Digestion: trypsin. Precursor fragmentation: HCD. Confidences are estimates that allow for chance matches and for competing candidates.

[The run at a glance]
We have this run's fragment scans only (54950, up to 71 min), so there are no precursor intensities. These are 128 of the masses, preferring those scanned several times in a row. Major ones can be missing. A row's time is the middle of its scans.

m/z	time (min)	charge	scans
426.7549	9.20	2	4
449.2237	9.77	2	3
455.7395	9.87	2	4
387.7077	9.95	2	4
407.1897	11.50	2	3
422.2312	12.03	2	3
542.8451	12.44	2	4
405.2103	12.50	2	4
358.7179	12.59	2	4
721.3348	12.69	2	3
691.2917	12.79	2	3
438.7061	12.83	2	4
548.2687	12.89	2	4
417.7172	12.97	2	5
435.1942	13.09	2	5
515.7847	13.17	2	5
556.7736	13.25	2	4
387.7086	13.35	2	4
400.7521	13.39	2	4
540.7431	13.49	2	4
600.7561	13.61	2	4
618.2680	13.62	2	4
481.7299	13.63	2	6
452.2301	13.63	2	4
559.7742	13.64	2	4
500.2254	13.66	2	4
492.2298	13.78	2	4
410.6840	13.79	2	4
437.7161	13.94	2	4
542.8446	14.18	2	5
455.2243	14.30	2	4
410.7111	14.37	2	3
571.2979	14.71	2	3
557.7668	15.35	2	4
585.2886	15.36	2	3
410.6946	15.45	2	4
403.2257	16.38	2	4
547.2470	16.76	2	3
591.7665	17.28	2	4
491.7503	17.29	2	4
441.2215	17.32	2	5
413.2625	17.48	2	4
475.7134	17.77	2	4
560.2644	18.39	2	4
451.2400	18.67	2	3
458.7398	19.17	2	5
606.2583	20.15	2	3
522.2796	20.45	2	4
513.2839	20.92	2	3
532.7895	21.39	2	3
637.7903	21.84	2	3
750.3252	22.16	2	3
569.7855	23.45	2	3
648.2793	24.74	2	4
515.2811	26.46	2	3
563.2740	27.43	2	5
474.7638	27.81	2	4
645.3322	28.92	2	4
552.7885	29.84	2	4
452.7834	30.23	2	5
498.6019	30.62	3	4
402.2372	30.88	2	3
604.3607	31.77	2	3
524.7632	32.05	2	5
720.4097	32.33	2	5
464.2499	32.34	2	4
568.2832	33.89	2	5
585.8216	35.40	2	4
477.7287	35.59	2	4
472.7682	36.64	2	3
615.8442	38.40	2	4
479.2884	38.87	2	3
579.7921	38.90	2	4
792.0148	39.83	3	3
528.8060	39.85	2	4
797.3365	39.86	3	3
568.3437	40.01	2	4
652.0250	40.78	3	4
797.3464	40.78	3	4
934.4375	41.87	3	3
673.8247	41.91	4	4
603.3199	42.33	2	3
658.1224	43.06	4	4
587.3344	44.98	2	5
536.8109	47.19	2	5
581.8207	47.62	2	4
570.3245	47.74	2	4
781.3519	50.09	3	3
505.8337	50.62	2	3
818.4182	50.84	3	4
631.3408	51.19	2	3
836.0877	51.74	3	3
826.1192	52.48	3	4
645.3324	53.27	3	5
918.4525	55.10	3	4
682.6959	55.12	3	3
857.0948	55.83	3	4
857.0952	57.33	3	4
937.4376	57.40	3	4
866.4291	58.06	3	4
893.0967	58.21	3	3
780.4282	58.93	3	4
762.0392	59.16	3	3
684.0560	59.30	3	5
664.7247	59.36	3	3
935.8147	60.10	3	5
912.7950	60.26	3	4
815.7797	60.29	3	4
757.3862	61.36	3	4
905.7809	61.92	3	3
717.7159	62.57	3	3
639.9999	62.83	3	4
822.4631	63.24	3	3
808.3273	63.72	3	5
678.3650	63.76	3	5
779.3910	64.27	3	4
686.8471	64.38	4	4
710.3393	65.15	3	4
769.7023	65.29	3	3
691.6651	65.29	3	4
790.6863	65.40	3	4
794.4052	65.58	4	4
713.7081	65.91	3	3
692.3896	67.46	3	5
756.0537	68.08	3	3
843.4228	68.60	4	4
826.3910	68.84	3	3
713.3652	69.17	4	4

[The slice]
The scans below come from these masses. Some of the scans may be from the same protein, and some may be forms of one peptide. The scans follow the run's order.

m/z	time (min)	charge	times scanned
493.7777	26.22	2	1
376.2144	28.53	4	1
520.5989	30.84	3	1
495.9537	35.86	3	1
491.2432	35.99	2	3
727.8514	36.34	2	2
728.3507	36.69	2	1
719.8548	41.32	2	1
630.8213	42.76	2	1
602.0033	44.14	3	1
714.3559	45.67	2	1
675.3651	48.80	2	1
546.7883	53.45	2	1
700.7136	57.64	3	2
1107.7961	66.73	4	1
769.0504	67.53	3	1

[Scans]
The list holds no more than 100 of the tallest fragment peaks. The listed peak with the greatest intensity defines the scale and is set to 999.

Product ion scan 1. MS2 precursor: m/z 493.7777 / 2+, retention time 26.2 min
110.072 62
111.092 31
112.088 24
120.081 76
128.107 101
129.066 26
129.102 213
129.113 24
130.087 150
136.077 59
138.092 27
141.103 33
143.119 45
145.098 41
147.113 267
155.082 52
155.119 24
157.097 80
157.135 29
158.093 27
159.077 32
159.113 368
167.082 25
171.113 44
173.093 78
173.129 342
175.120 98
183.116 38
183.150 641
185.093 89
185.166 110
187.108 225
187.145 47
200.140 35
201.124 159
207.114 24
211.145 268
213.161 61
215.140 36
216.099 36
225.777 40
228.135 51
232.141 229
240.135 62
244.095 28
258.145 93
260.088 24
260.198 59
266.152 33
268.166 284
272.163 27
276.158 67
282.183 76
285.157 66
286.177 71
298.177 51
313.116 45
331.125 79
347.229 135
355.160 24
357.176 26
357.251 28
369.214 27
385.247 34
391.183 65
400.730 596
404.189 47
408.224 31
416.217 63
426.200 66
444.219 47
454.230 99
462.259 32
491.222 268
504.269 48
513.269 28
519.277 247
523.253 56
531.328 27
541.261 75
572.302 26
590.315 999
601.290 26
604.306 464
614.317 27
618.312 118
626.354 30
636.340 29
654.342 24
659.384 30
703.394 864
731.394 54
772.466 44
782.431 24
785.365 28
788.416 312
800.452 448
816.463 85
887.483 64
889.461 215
Assignment: VSPLAGDSIK
Confidence in the match: very strong
Interpreted peaks: [(129.102, "y1-18"), (130.087, "y1-17"), (147.113, "y1"), (159.113, "a2"), (187.108, "b2"), (244.095, "int AGD"), (260.088, "int GDS"), (260.198, "y2"), (266.152, "b3-18"), (282.183, "int PLA"), (298.177, "int SPL"), (331.125, "int AGDS"), (347.229, "y3"), (357.176, "int LAGD"), (369.214, "int SPLA"), (400.730, "y8^2"), (454.230, "int PLAGD"), (462.259, "y4"), (519.277, "y5"), (541.261, "int PLAGDS"), (572.302, "y6-18"), (590.315, "y6"), (703.394, "y7"), (800.452, "y8"), (887.483, "y9")]

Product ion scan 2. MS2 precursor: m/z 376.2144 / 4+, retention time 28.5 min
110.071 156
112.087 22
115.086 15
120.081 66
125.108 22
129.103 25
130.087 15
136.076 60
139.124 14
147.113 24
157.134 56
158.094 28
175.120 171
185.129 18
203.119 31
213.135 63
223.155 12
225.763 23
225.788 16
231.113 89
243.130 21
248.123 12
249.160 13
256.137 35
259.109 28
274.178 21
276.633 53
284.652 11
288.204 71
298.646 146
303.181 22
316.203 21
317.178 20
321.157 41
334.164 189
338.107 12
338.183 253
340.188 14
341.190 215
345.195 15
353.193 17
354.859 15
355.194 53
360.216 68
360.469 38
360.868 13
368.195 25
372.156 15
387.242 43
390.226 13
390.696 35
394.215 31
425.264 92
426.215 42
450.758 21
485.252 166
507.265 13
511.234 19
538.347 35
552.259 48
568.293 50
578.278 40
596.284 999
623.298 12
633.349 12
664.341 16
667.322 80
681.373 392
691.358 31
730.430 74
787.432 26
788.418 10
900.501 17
Assignment: HLRPEM[+15.9949]ALLHLR
Confidence in the match: very strong
Interpreted peaks: [(110.071, "imm. H"), (112.087, "imm. R-17"), (158.094, "y1-17"), (175.120, "y1"), (213.135, "y3^2"), (223.155, "a2"), (288.204, "y2"), (317.178, "b5^2"), (360.216, "p-64^4"), (360.469, "p-64^4 M+1"), (390.226, "b3-17"), (390.696, "b6^2"), (425.264, "y3"), (426.215, "b7^2"), (538.347, "y4"), (633.349, "b5")]

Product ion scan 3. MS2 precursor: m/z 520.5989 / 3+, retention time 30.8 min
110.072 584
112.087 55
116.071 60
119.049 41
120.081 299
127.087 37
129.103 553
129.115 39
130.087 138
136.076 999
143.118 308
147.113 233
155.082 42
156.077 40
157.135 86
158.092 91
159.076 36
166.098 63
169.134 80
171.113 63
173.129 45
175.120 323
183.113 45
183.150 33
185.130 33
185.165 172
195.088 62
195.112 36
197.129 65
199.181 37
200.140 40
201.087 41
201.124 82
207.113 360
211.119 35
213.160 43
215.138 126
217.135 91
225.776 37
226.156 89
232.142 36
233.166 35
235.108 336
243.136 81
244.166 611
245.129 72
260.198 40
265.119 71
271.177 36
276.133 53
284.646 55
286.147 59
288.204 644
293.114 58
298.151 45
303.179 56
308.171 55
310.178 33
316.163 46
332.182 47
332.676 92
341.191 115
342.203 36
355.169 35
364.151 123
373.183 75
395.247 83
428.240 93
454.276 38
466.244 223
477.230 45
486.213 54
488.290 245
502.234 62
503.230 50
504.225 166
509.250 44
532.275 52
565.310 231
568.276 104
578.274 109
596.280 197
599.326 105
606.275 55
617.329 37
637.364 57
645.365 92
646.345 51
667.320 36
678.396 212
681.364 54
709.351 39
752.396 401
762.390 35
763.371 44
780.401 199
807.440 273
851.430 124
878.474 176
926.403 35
Assignment: LGHSNSLAYEPFPK
Confidence in the match: very strong
Interpreted peaks: [(110.072, "imm. H"), (120.081, "imm. F"), (129.103, "y1-18"), (130.087, "y1-17"), (136.076, "imm. Y"), (143.118, "a2"), (147.113, "y1"), (171.113, "b2"), (226.156, "y2-18"), (244.166, "y2"), (308.171, "b3"), (488.290, "y4"), (509.250, "b5"), (578.274, "b6-18"), (596.280, "b6"), (617.329, "y5"), (762.390, "b8-18"), (763.371, "b8-17"), (780.401, "b8"), (851.430, "y7")]
Another precursor seems to contribute: YAELVYAGR [z=2] - y1 175.120, y2 232.142, b2 235.108, y3 303.179, b3 364.151, y4 466.244, y5 565.310, y6 678.396, y7 807.440, y8 878.474

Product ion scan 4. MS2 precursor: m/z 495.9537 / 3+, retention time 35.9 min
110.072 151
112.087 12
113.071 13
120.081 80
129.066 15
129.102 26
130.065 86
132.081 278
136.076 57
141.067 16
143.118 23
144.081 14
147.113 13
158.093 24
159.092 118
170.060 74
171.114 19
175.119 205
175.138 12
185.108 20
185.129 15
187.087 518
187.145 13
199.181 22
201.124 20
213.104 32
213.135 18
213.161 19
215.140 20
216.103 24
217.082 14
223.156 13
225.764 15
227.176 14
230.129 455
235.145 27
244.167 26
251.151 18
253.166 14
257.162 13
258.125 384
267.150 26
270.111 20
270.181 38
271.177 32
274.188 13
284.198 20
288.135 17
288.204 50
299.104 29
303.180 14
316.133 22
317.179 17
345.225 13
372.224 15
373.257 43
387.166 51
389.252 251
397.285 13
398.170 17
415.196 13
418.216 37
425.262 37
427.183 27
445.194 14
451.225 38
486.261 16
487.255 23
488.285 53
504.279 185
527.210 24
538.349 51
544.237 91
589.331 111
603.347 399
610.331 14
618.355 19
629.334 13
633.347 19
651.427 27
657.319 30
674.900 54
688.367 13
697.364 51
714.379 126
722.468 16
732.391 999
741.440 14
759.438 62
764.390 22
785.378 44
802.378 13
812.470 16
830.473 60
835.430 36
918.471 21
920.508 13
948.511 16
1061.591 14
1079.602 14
Against scan 2, this peptide measures about 15.99 Da lighter. The peaks in common include that scan's b5, b5^2, y1, y2, y3, y3^2 and y4. Shifted by that mass, divided by the ion's charge: that scan's b7^2 to 418.216.
Assignment: HLRPEMALLHLR
Confidence in the match: strong
Interpreted peaks: [(110.072, "imm. H"), (112.087, "imm. R-17"), (158.093, "y1-17"), (175.119, "y1"), (213.135, "y3^2"), (223.156, "a2"), (251.151, "b2"), (271.177, "y2-17"), (288.204, "y2"), (317.179, "b5^2"), (418.216, "b7^2"), (425.262, "y3"), (538.349, "y4"), (618.355, "y10^2"), (633.347, "b5"), (651.427, "y5"), (674.900, "y11^2"), (722.468, "y6"), (764.390, "b6"), (835.430, "b7"), (948.511, "b8"), (1061.591, "b9"), (1079.602, "y9")]

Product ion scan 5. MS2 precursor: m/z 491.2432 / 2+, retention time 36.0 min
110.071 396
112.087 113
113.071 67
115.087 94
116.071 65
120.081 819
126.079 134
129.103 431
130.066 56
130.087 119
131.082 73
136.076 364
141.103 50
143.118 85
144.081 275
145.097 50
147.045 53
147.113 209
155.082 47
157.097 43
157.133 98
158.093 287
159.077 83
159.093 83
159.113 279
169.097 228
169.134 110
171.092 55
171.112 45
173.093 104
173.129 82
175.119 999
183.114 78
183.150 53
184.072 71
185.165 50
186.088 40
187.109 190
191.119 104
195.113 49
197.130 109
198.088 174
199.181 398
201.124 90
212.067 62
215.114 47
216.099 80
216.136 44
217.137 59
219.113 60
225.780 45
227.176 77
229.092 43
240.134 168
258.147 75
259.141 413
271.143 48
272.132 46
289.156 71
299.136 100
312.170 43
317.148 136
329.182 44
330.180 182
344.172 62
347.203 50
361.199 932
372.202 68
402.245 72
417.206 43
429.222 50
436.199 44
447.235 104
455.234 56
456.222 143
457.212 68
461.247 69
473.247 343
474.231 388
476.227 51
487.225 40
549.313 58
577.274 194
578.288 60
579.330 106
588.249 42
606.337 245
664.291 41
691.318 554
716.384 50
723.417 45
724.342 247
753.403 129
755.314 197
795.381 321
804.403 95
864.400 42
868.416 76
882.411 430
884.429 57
Assignment: VSAFTDWR
Confidence in the match: very strong
Interpreted peaks: [(112.087, "imm. R-17"), (120.081, "imm. F"), (158.093, "y1-17"), (159.093, "imm. W"), (159.113, "a2"), (169.097, "b2-18"), (175.119, "y1"), (187.109, "b2"), (240.134, "b3-18"), (258.147, "b3"), (344.172, "y2-17"), (361.199, "y2"), (476.227, "y3"), (577.274, "y4"), (724.342, "y5"), (795.381, "y6"), (864.400, "y7-18"), (882.411, "y7")]

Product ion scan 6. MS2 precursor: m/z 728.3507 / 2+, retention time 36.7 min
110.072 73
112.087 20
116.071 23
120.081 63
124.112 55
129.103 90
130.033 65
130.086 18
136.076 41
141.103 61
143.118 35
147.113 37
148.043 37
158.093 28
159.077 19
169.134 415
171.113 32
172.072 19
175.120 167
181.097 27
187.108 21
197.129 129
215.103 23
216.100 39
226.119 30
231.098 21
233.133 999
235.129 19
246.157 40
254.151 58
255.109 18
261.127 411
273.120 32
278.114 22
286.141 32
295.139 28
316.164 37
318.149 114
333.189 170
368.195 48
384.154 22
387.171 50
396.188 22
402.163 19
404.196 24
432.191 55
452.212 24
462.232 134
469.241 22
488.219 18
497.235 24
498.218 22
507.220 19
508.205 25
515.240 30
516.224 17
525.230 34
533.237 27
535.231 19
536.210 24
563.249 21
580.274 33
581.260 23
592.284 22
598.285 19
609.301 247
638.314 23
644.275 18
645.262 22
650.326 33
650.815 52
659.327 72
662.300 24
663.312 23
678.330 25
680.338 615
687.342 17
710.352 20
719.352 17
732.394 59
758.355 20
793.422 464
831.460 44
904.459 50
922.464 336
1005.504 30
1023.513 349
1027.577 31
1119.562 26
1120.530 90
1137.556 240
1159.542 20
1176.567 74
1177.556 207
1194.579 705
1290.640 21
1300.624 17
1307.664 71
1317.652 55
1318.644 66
Assignment: M[+15.9949]LGNTEIAFESAR picked at isotope +1
Confidence in the match: very strong
Interpreted peaks: [(112.087, "imm. R-17"), (120.081, "imm. F"), (143.118, "int LG-28"), (158.093, "y1-17"), (159.077, "int SA"), (171.113, "int LG"), (172.072, "int GN"), (175.120, "y1"), (197.129, "b2-64"), (216.100, "int NT"), (231.098, "int TE"), (233.133, "a2"), (246.157, "y2"), (254.151, "b3-64"), (255.109, "int GNT-18"), (261.127, "b2"), (273.120, "int GNT"), (316.164, "y3-17"), (318.149, "b3"), (333.189, "y3"), (368.195, "b4-64"), (402.163, "int GNTE"), (404.196, "a4"), (432.191, "b4"), (462.232, "y4"), (469.241, "b5-64"), (533.237, "b5"), (598.285, "b6-64"), (609.301, "y5"), (644.275, "b6-18"), (645.262, "b6-17"), (663.312, "y6-17"), (680.338, "y6"), (793.422, "y7"), (904.459, "y8-18"), (922.464, "y8"), (1005.504, "y9-18"), (1023.513, "y9"), (1120.530, "y10-17"), (1137.556, "y10"), (1176.567, "y11-18"), (1177.556, "y11-17"), (1194.579, "y11"), (1290.640, "y12-17"), (1307.664, "y12")]

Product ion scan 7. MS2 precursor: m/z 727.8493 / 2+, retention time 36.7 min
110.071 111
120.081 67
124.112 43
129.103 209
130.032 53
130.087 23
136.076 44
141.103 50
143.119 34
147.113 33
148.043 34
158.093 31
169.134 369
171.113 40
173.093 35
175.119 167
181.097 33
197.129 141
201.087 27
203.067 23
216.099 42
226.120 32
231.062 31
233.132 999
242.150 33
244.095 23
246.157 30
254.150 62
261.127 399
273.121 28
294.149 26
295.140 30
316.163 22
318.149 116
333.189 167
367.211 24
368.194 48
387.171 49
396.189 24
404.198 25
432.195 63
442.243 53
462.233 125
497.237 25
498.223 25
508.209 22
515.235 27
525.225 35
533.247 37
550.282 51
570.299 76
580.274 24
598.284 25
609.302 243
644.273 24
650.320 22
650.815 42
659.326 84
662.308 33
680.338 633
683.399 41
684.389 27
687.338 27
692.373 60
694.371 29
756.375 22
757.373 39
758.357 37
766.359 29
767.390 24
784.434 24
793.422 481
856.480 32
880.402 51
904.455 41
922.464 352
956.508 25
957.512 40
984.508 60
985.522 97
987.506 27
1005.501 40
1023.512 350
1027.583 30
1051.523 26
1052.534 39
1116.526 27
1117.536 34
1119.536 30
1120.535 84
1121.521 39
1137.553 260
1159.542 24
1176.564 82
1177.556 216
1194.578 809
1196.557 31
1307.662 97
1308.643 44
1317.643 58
Assignment: M[+15.9949]LGNTEIAFESAR
Confidence in the match: very strong
Interpreted peaks: [(120.081, "imm. F"), (143.119, "int LG-28"), (158.093, "y1-17"), (171.113, "int LG"), (175.119, "y1"), (197.129, "b2-64"), (216.099, "int NT"), (233.132, "a2"), (246.157, "y2"), (254.150, "b3-64"), (261.127, "b2"), (273.121, "int GNT"), (316.163, "y3-17"), (318.149, "b3"), (333.189, "y3"), (368.194, "b4-64"), (404.198, "a4"), (432.195, "b4"), (462.233, "y4"), (598.284, "b6-64"), (609.302, "y5"), (644.273, "b6-18"), (680.338, "y6"), (793.422, "y7"), (904.455, "y8-18"), (922.464, "y8"), (1005.501, "y9-18"), (1023.512, "y9"), (1119.536, "y10-18"), (1120.535, "y10-17"), (1137.553, "y10"), (1176.564, "y11-18"), (1177.556, "y11-17"), (1194.578, "y11"), (1307.662, "y12")]

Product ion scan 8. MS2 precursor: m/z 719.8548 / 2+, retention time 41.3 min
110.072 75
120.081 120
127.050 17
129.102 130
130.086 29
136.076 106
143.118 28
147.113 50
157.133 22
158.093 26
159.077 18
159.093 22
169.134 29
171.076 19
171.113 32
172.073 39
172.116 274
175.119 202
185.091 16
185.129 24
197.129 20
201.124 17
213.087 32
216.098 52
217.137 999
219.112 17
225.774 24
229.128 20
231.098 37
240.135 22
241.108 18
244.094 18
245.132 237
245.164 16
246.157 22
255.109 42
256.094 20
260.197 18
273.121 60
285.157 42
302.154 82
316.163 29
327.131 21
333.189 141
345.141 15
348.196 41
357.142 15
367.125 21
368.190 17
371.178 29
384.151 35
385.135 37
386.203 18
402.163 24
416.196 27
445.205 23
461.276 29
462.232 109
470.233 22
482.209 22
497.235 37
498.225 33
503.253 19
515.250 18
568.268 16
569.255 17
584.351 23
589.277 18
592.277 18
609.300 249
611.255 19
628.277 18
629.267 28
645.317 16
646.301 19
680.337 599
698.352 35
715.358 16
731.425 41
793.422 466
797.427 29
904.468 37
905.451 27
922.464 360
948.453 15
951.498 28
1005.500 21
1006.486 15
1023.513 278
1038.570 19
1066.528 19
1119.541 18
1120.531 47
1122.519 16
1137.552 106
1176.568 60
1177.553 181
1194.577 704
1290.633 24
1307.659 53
Against scan 7, this peptide measures about 15.99 Da lighter. The peaks in common include scan 7's y5, y6, y7, y8, y9, y10, y11 and y12. Shifted by that mass: scan 7's b2 to 245.132, b3 to 302.154, b4 to 416.196.
Assignment: MLGNTEIAFESAR
Confidence in the match: very strong
Interpreted peaks: [(120.081, "imm. F"), (143.118, "int LG-28"), (157.133, "int IA-28"), (158.093, "y1-17"), (159.077, "int SA"), (171.113, "int LG"), (172.073, "int GN"), (175.119, "y1"), (185.129, "int IA"), (213.087, "int TE-18"), (216.098, "int NT"), (217.137, "a2"), (219.112, "int AF"), (229.128, "y2-17"), (231.098, "int TE"), (245.132, "b2"), (246.157, "y2"), (255.109, "int GNT-18"), (273.121, "int GNT"), (285.157, "int LGN"), (302.154, "b3"), (316.163, "y3-17"), (327.131, "int NTE-18"), (333.189, "y3"), (345.141, "int NTE"), (386.203, "int LGNT"), (402.163, "int GNTE"), (416.196, "b4"), (445.205, "y4-17"), (462.232, "y4"), (503.253, "y9-18^2"), (589.277, "y11-17^2"), (592.277, "y5-17"), (609.300, "y5"), (628.277, "b6-18"), (629.267, "b6-17"), (680.337, "y6"), (793.422, "y7"), (922.464, "y8"), (1005.500, "y9-18"), (1006.486, "y9-17"), (1023.513, "y9"), (1119.541, "y10-18"), (1120.531, "y10-17"), (1137.552, "y10"), (1176.568, "y11-18"), (1177.553, "y11-17"), (1194.577, "y11"), (1290.633, "y12-17"), (1307.659, "y12")]

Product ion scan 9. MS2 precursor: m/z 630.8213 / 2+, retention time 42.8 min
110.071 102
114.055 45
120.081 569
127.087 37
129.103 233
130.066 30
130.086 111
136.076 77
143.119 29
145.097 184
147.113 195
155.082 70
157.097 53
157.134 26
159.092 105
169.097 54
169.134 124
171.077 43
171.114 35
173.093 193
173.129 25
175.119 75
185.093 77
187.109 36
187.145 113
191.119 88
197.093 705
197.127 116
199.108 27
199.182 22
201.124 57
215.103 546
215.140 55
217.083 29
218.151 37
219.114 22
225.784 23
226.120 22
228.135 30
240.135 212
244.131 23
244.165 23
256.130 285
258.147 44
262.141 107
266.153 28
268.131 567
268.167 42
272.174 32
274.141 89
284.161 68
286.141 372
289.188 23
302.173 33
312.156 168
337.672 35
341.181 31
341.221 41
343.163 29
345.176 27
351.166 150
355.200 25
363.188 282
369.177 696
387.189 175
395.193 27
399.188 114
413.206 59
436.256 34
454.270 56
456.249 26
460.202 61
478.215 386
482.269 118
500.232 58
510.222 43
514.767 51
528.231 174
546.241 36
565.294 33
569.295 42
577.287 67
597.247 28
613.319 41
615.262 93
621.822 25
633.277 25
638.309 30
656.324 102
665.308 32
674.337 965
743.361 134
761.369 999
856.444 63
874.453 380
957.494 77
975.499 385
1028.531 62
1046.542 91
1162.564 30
Assignment: [+42.0106]-ATATLSPVDTDK
Confidence in the match: very strong
Interpreted peaks: [(114.055, "b1"), (129.103, "y1-18"), (130.086, "y1-17"), (145.097, "int TA-28"), (147.113, "y1"), (155.082, "int TA-18"), (157.097, "int SP-28"), (169.134, "int PV-28"), (173.093, "int TA"), (173.129, "int LS-28"), (185.093, "int SP"), (187.109, "a2"), (187.145, "int TL-28"), (197.093, "b2-18"), (197.127, "int PV"), (201.124, "int LS"), (215.103, "b2"), (215.140, "int TL"), (217.083, "int DT"), (244.131, "y2-18"), (256.130, "int TAT-18"), (258.147, "a3"), (262.141, "y2"), (266.153, "int SPV-18"), (268.131, "b3-18"), (274.141, "int TAT"), (284.161, "int SPV"), (286.141, "b3"), (302.173, "int TLS"), (312.156, "int PVD"), (337.672, "y6^2"), (345.176, "y3-18"), (363.188, "y3"), (369.177, "b4-18"), (387.189, "b4"), (399.188, "int SPVD"), (413.206, "int PVDT"), (460.202, "y4-18"), (478.215, "y4"), (514.767, "y10-18^2"), (528.231, "int PVDTD"), (565.294, "y11-18^2"), (569.295, "b6-18"), (577.287, "y5"), (621.822, "p-18^2"), (656.324, "y6-18"), (674.337, "y6"), (743.361, "y7-18"), (761.369, "y7"), (856.444, "y8-18"), (874.453, "y8"), (957.494, "y9-18"), (975.499, "y9"), (1028.531, "y10-18"), (1046.542, "y10")]

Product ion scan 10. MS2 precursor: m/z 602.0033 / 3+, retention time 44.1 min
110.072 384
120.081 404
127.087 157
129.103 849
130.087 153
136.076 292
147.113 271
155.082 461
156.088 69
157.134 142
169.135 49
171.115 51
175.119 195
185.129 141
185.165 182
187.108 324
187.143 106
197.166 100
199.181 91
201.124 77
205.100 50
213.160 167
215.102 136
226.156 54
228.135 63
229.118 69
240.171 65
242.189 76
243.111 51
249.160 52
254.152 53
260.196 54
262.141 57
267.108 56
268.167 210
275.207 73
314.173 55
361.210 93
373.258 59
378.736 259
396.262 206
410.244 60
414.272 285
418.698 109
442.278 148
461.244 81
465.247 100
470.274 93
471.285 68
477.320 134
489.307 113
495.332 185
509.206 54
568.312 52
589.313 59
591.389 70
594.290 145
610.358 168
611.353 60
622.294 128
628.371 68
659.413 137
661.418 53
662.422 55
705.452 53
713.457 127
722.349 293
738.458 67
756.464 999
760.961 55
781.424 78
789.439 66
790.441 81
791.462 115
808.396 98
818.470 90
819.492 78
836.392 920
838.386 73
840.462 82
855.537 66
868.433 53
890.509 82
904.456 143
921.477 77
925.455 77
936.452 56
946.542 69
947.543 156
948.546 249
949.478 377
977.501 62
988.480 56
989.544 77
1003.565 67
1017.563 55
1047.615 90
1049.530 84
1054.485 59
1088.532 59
Assignment: DVLHEQNIVPGIKVDK
Confidence in the match: very strong
Interpreted peaks: [(110.072, "imm. H"), (129.103, "y1-18"), (130.087, "y1-17"), (147.113, "y1"), (187.108, "a2"), (215.102, "b2"), (254.152, "int VPG"), (262.141, "y2"), (268.167, "int PGI"), (361.210, "y3"), (378.736, "y7^2"), (396.262, "int PGIK"), (418.698, "b7^2"), (465.247, "b4"), (489.307, "y4"), (495.332, "int PGIKV"), (594.290, "b5"), (610.358, "int PGIKVD"), (659.413, "y6"), (722.349, "b6"), (738.458, "y7-18"), (756.464, "y7"), (808.396, "a7"), (836.392, "b7"), (855.537, "y8"), (921.477, "a8"), (949.478, "b8")]

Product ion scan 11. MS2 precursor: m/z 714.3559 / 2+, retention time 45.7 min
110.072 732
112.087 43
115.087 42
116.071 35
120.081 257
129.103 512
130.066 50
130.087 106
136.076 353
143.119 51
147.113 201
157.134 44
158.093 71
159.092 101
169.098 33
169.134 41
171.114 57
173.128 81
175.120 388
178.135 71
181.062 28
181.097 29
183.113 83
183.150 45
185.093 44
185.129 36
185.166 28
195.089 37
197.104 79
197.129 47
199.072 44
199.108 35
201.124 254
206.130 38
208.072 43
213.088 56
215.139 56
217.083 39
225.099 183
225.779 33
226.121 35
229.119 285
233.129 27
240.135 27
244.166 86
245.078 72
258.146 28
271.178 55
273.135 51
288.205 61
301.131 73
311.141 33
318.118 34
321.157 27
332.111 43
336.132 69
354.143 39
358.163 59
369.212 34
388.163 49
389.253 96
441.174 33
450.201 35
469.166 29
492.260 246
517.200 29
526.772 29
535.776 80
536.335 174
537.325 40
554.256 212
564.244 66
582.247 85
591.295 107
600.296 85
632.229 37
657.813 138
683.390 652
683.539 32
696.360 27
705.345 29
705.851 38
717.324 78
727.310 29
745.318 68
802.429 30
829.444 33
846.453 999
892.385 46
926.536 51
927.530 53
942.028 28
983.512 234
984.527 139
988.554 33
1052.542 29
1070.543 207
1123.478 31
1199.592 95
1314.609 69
Assignment: LDESHYFFTLR
Confidence in the match: strong
Interpreted peaks: [(110.072, "imm. H"), (112.087, "imm. R-17"), (120.081, "imm. F"), (136.076, "imm. Y"), (158.093, "y1-17"), (175.120, "y1"), (197.104, "int SH-28"), (197.129, "int TL-18"), (199.072, "int ES-18"), (201.124, "a2"), (215.139, "int TL"), (217.083, "int ES"), (225.099, "int SH"), (229.119, "b2"), (245.078, "int DE"), (271.178, "y2-17"), (273.135, "int HY-28"), (288.205, "y2"), (301.131, "int HY"), (311.141, "int YF"), (332.111, "int DES"), (336.132, "int ESH-18"), (354.143, "int ESH"), (358.163, "b3"), (388.163, "int SHY"), (389.253, "y3"), (469.166, "int DESH"), (492.260, "y7^2"), (526.772, "y8-18^2"), (535.776, "y8^2"), (554.256, "a5"), (564.244, "b5-18"), (582.247, "b5"), (591.295, "y9-18^2"), (600.296, "y9^2"), (657.813, "y10^2"), (683.390, "y5"), (705.345, "p-18^2"), (705.851, "p-18^2 M+1"), (717.324, "a6"), (727.310, "b6-18"), (745.318, "b6"), (846.453, "y6"), (892.385, "b7"), (983.512, "y7"), (1052.542, "y8-18"), (1070.543, "y8"), (1199.592, "y9"), (1314.609, "y10")]

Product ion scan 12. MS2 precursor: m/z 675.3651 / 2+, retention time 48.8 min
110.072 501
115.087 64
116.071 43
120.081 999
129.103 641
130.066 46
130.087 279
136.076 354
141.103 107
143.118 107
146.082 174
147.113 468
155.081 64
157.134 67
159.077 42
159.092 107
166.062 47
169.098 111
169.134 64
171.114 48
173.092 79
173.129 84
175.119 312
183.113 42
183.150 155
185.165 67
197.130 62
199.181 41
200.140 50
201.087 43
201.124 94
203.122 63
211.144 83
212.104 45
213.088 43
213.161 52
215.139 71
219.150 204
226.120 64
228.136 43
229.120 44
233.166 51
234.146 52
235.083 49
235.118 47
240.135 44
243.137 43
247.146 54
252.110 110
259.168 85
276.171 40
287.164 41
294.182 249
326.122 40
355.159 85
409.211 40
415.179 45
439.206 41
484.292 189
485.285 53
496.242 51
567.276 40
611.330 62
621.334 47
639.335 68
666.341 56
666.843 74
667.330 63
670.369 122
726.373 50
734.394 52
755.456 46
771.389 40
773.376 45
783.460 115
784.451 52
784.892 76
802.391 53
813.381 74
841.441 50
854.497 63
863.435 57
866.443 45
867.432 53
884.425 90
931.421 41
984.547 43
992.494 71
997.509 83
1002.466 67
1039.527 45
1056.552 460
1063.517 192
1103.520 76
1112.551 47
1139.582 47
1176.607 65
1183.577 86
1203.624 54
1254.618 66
Assignment: RIVDWLASDFK
Confidence in the match: very strong
Interpreted peaks: [(120.081, "imm. F"), (129.103, "y1-18"), (130.087, "y1-17"), (147.113, "y1"), (159.092, "imm. W"), (276.171, "y2-18"), (294.182, "y2"), (409.211, "y3"), (484.292, "b4"), (496.242, "y4"), (567.276, "y5"), (670.369, "b5"), (755.456, "a6"), (783.460, "b6"), (854.497, "b7"), (866.443, "y7"), (1039.527, "b9-17"), (1056.552, "b9"), (1063.517, "y9-17"), (1176.607, "y10-17"), (1203.624, "b10")]

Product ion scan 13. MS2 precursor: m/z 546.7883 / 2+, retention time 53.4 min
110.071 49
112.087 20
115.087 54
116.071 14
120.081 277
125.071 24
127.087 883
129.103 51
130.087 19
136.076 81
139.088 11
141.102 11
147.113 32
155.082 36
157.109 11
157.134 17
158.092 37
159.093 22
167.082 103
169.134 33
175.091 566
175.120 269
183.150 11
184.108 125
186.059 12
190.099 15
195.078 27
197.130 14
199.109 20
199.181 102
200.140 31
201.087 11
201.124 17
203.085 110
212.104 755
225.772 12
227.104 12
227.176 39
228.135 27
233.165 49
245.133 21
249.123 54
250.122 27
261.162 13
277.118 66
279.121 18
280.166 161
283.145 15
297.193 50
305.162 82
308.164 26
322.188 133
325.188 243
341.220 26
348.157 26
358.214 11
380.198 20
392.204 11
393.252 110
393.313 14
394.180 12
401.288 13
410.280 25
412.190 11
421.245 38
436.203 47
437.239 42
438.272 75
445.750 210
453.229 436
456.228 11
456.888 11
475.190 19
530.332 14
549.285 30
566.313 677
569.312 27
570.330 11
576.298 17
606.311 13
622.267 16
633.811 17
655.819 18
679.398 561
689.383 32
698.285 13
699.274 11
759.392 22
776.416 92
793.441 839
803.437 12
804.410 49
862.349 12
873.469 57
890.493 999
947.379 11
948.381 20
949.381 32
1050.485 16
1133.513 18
Assignment: AMPNILMFR
Confidence in the match: very strong
Interpreted peaks: [(112.087, "imm. R-17"), (120.081, "imm. F"), (157.109, "y1-18"), (158.092, "y1-17"), (175.091, "a2"), (175.120, "y1"), (184.108, "int PN-28"), (199.181, "int IL-28"), (200.140, "int NI-28"), (203.085, "b2"), (212.104, "int PN"), (227.176, "int IL"), (228.135, "int NI"), (245.133, "int LM"), (305.162, "y2-17"), (322.188, "y2"), (325.188, "int PNI"), (341.220, "int NIL"), (358.214, "int ILM"), (392.204, "int LMF"), (436.203, "y3-17"), (437.239, "y7-17^2"), (438.272, "int PNIL"), (445.750, "y7^2"), (453.229, "y3"), (456.228, "int MPNI"), (549.285, "y4-17"), (566.313, "y4"), (569.312, "int PNILM"), (679.398, "y5"), (776.416, "y6-17"), (793.441, "y6"), (873.469, "y7-17"), (890.493, "y7")]

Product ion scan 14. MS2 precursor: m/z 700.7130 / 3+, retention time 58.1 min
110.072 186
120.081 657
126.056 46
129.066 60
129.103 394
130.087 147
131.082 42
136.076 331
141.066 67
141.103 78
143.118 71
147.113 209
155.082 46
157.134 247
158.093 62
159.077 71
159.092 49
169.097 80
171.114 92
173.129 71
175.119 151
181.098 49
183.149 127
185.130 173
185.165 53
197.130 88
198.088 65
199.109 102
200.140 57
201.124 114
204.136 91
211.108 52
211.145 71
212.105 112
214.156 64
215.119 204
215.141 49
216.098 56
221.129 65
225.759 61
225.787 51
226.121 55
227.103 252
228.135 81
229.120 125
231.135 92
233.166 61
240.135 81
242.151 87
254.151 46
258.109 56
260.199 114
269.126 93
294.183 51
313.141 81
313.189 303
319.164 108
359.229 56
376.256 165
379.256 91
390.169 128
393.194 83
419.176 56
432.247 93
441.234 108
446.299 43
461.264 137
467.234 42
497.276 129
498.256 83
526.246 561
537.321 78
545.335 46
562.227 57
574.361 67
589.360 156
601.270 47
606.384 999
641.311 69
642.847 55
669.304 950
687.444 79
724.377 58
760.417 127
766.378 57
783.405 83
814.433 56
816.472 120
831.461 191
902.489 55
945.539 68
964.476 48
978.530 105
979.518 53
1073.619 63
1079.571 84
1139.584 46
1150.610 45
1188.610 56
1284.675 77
Assignment: ALQLPEYPNQEELQSVLK picked at isotope +1
Confidence in the match: strong
Interpreted peaks: [(129.103, "y1-18"), (130.087, "y1-17"), (136.076, "imm. Y"), (147.113, "y1"), (157.134, "a2"), (185.130, "b2"), (215.141, "y4-17^2"), (260.199, "y2"), (313.189, "b3"), (446.299, "y4"), (574.361, "y5"), (642.847, "y11^2"), (687.444, "y6"), (724.377, "y12^2"), (945.539, "y8"), (1284.675, "y11")]

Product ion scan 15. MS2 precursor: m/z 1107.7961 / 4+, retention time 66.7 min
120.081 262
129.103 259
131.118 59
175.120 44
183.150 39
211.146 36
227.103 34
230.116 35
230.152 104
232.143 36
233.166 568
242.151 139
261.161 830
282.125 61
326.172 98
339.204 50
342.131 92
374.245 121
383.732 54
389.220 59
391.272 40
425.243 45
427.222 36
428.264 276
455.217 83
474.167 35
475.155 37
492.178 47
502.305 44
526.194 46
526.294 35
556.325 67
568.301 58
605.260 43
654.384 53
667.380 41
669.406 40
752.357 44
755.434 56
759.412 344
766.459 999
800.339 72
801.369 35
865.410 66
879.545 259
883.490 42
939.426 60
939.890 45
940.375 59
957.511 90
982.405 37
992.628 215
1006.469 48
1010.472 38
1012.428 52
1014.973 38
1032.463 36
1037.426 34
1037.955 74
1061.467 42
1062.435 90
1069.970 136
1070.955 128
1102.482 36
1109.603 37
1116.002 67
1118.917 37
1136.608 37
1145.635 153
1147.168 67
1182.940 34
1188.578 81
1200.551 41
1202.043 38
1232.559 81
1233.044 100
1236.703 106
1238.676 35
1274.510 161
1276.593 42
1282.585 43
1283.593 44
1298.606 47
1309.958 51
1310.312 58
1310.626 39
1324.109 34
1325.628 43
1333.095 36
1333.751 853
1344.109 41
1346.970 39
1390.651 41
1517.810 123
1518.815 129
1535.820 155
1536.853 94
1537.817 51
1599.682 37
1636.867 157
Assignment: LFIQTM[+15.9949]DPDHEDRFDFDPLDVTKTW[+15.9949]PEDILPLQPVGR
Confidence in the match: strong
Interpreted peaks: [(120.081, "imm. F"), (175.120, "y1"), (183.150, "int PL-28"), (211.146, "int PL"), (227.103, "int PE"), (230.116, "int QT"), (230.152, "int TK"), (232.143, "y2"), (233.166, "a2"), (242.151, "int IQ"), (261.161, "b2"), (326.172, "int DPL"), (339.204, "int PLQ"), (342.131, "int PED"), (374.245, "b3"), (383.732, "y7^2"), (389.220, "int FIQ"), (425.243, "int PLDV"), (428.264, "y4"), (455.217, "int PEDI"), (492.178, "int QTM[+15.9949]D"), (502.305, "b4"), (556.325, "y5"), (568.301, "int PEDIL"), (654.384, "int PLDVTK"), (667.380, "y12^2"), (669.406, "y6"), (759.412, "y13-18^2"), (766.459, "y7"), (865.410, "b7"), (879.545, "y8"), (992.628, "y9"), (1012.428, "b16^2"), (1032.463, "b25^3"), (1061.467, "b17-17^2"), (1069.970, "b17^2"), (1136.608, "y20-18^2"), (1145.635, "y20^2"), (1188.578, "y30^3"), (1232.559, "b20^2"), (1236.703, "y11"), (1324.109, "b22-17^2"), (1333.751, "y12"), (1517.810, "y13-18"), (1518.815, "y13-17"), (1535.820, "y13"), (1636.867, "y14")]

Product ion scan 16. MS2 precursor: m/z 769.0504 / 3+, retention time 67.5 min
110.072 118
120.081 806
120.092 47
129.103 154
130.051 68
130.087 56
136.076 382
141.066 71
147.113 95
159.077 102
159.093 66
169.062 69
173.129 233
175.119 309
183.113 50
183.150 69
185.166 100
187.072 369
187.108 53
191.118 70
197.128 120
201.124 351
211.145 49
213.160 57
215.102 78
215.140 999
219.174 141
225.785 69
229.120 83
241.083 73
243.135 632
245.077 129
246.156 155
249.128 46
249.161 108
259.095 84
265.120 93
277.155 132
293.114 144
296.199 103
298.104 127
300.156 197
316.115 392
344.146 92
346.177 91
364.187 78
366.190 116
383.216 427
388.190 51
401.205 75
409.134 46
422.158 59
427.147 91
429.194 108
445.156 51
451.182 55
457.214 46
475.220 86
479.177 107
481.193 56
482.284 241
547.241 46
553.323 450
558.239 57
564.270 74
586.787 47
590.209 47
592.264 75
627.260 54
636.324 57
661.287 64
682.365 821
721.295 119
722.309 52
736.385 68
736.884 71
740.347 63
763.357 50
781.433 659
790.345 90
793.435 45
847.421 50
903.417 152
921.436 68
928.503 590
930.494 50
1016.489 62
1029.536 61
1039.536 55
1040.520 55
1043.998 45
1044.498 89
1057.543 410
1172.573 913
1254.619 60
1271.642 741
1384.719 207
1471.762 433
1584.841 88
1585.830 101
Assignment: LEGEEYLSIVDEFVEAVHAR
Confidence in the match: very strong
Interpreted peaks: [(110.072, "imm. H"), (120.081, "imm. F"), (136.076, "imm. Y"), (159.077, "int EG-28"), (169.062, "int EG-18"), (173.129, "int LS-28"), (175.119, "y1"), (183.113, "int LS-18"), (185.166, "int IV-28"), (187.072, "int EG"), (187.108, "int VD-28"), (201.124, "int LS"), (213.160, "int IV"), (215.102, "int VD"), (215.140, "a2"), (229.120, "int VE"), (241.083, "int EE-18"), (243.135, "b2"), (245.077, "int DE"), (246.156, "y2"), (249.161, "int YL-28"), (259.095, "int EE"), (265.120, "int EY-28"), (277.155, "int YL"), (293.114, "int EY"), (298.104, "int EGE-18"), (300.156, "b3"), (316.115, "int EGE"), (344.146, "int VDE"), (346.177, "int YLS-18"), (364.187, "int YLS"), (366.190, "y3-17"), (383.216, "y3"), (422.158, "int EEY"), (445.156, "int EGEE"), (479.177, "int GEEY"), (482.284, "y4"), (553.323, "y5"), (558.239, "b5"), (586.787, "y10^2"), (636.324, "y11^2"), (682.365, "y6"), (736.385, "y13^2"), (736.884, "y13^2 M+1"), (781.433, "y7"), (903.417, "b8-18"), (928.503, "y8"), (1016.489, "b9-18"), (1039.536, "y9-18"), (1040.520, "y9-17"), (1057.543, "y9"), (1172.573, "y10"), (1254.619, "y11-17"), (1271.642, "y11"), (1384.719, "y12"), (1471.762, "y13"), (1584.841, "y14")]

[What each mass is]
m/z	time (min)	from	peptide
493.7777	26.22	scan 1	VSPLAGDSIK
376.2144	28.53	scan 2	HLRPEM[+15.9949]ALLHLR
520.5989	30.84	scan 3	LGHSNSLAYEPFPK
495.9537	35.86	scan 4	HLRPEMALLHLR
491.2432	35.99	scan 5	VSAFTDWR
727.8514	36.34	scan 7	M[+15.9949]LGNTEIAFESAR
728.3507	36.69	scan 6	M[+15.9949]LGNTEIAFESAR picked at isotope +1
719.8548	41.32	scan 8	MLGNTEIAFESAR
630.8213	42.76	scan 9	[+42.0106]-ATATLSPVDTDK
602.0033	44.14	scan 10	DVLHEQNIVPGIKVDK
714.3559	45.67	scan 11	LDESHYFFTLR
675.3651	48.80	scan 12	RIVDWLASDFK
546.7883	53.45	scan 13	AMPNILMFR
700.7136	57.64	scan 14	ALQLPEYPNQEELQSVLK picked at isotope +1
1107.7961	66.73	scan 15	LFIQTM[+15.9949]DPDHEDRFDFDPLDVTKTW[+15.9949]PEDILPLQPVGR
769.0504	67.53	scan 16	LEGEEYLSIVDEFVEAVHAR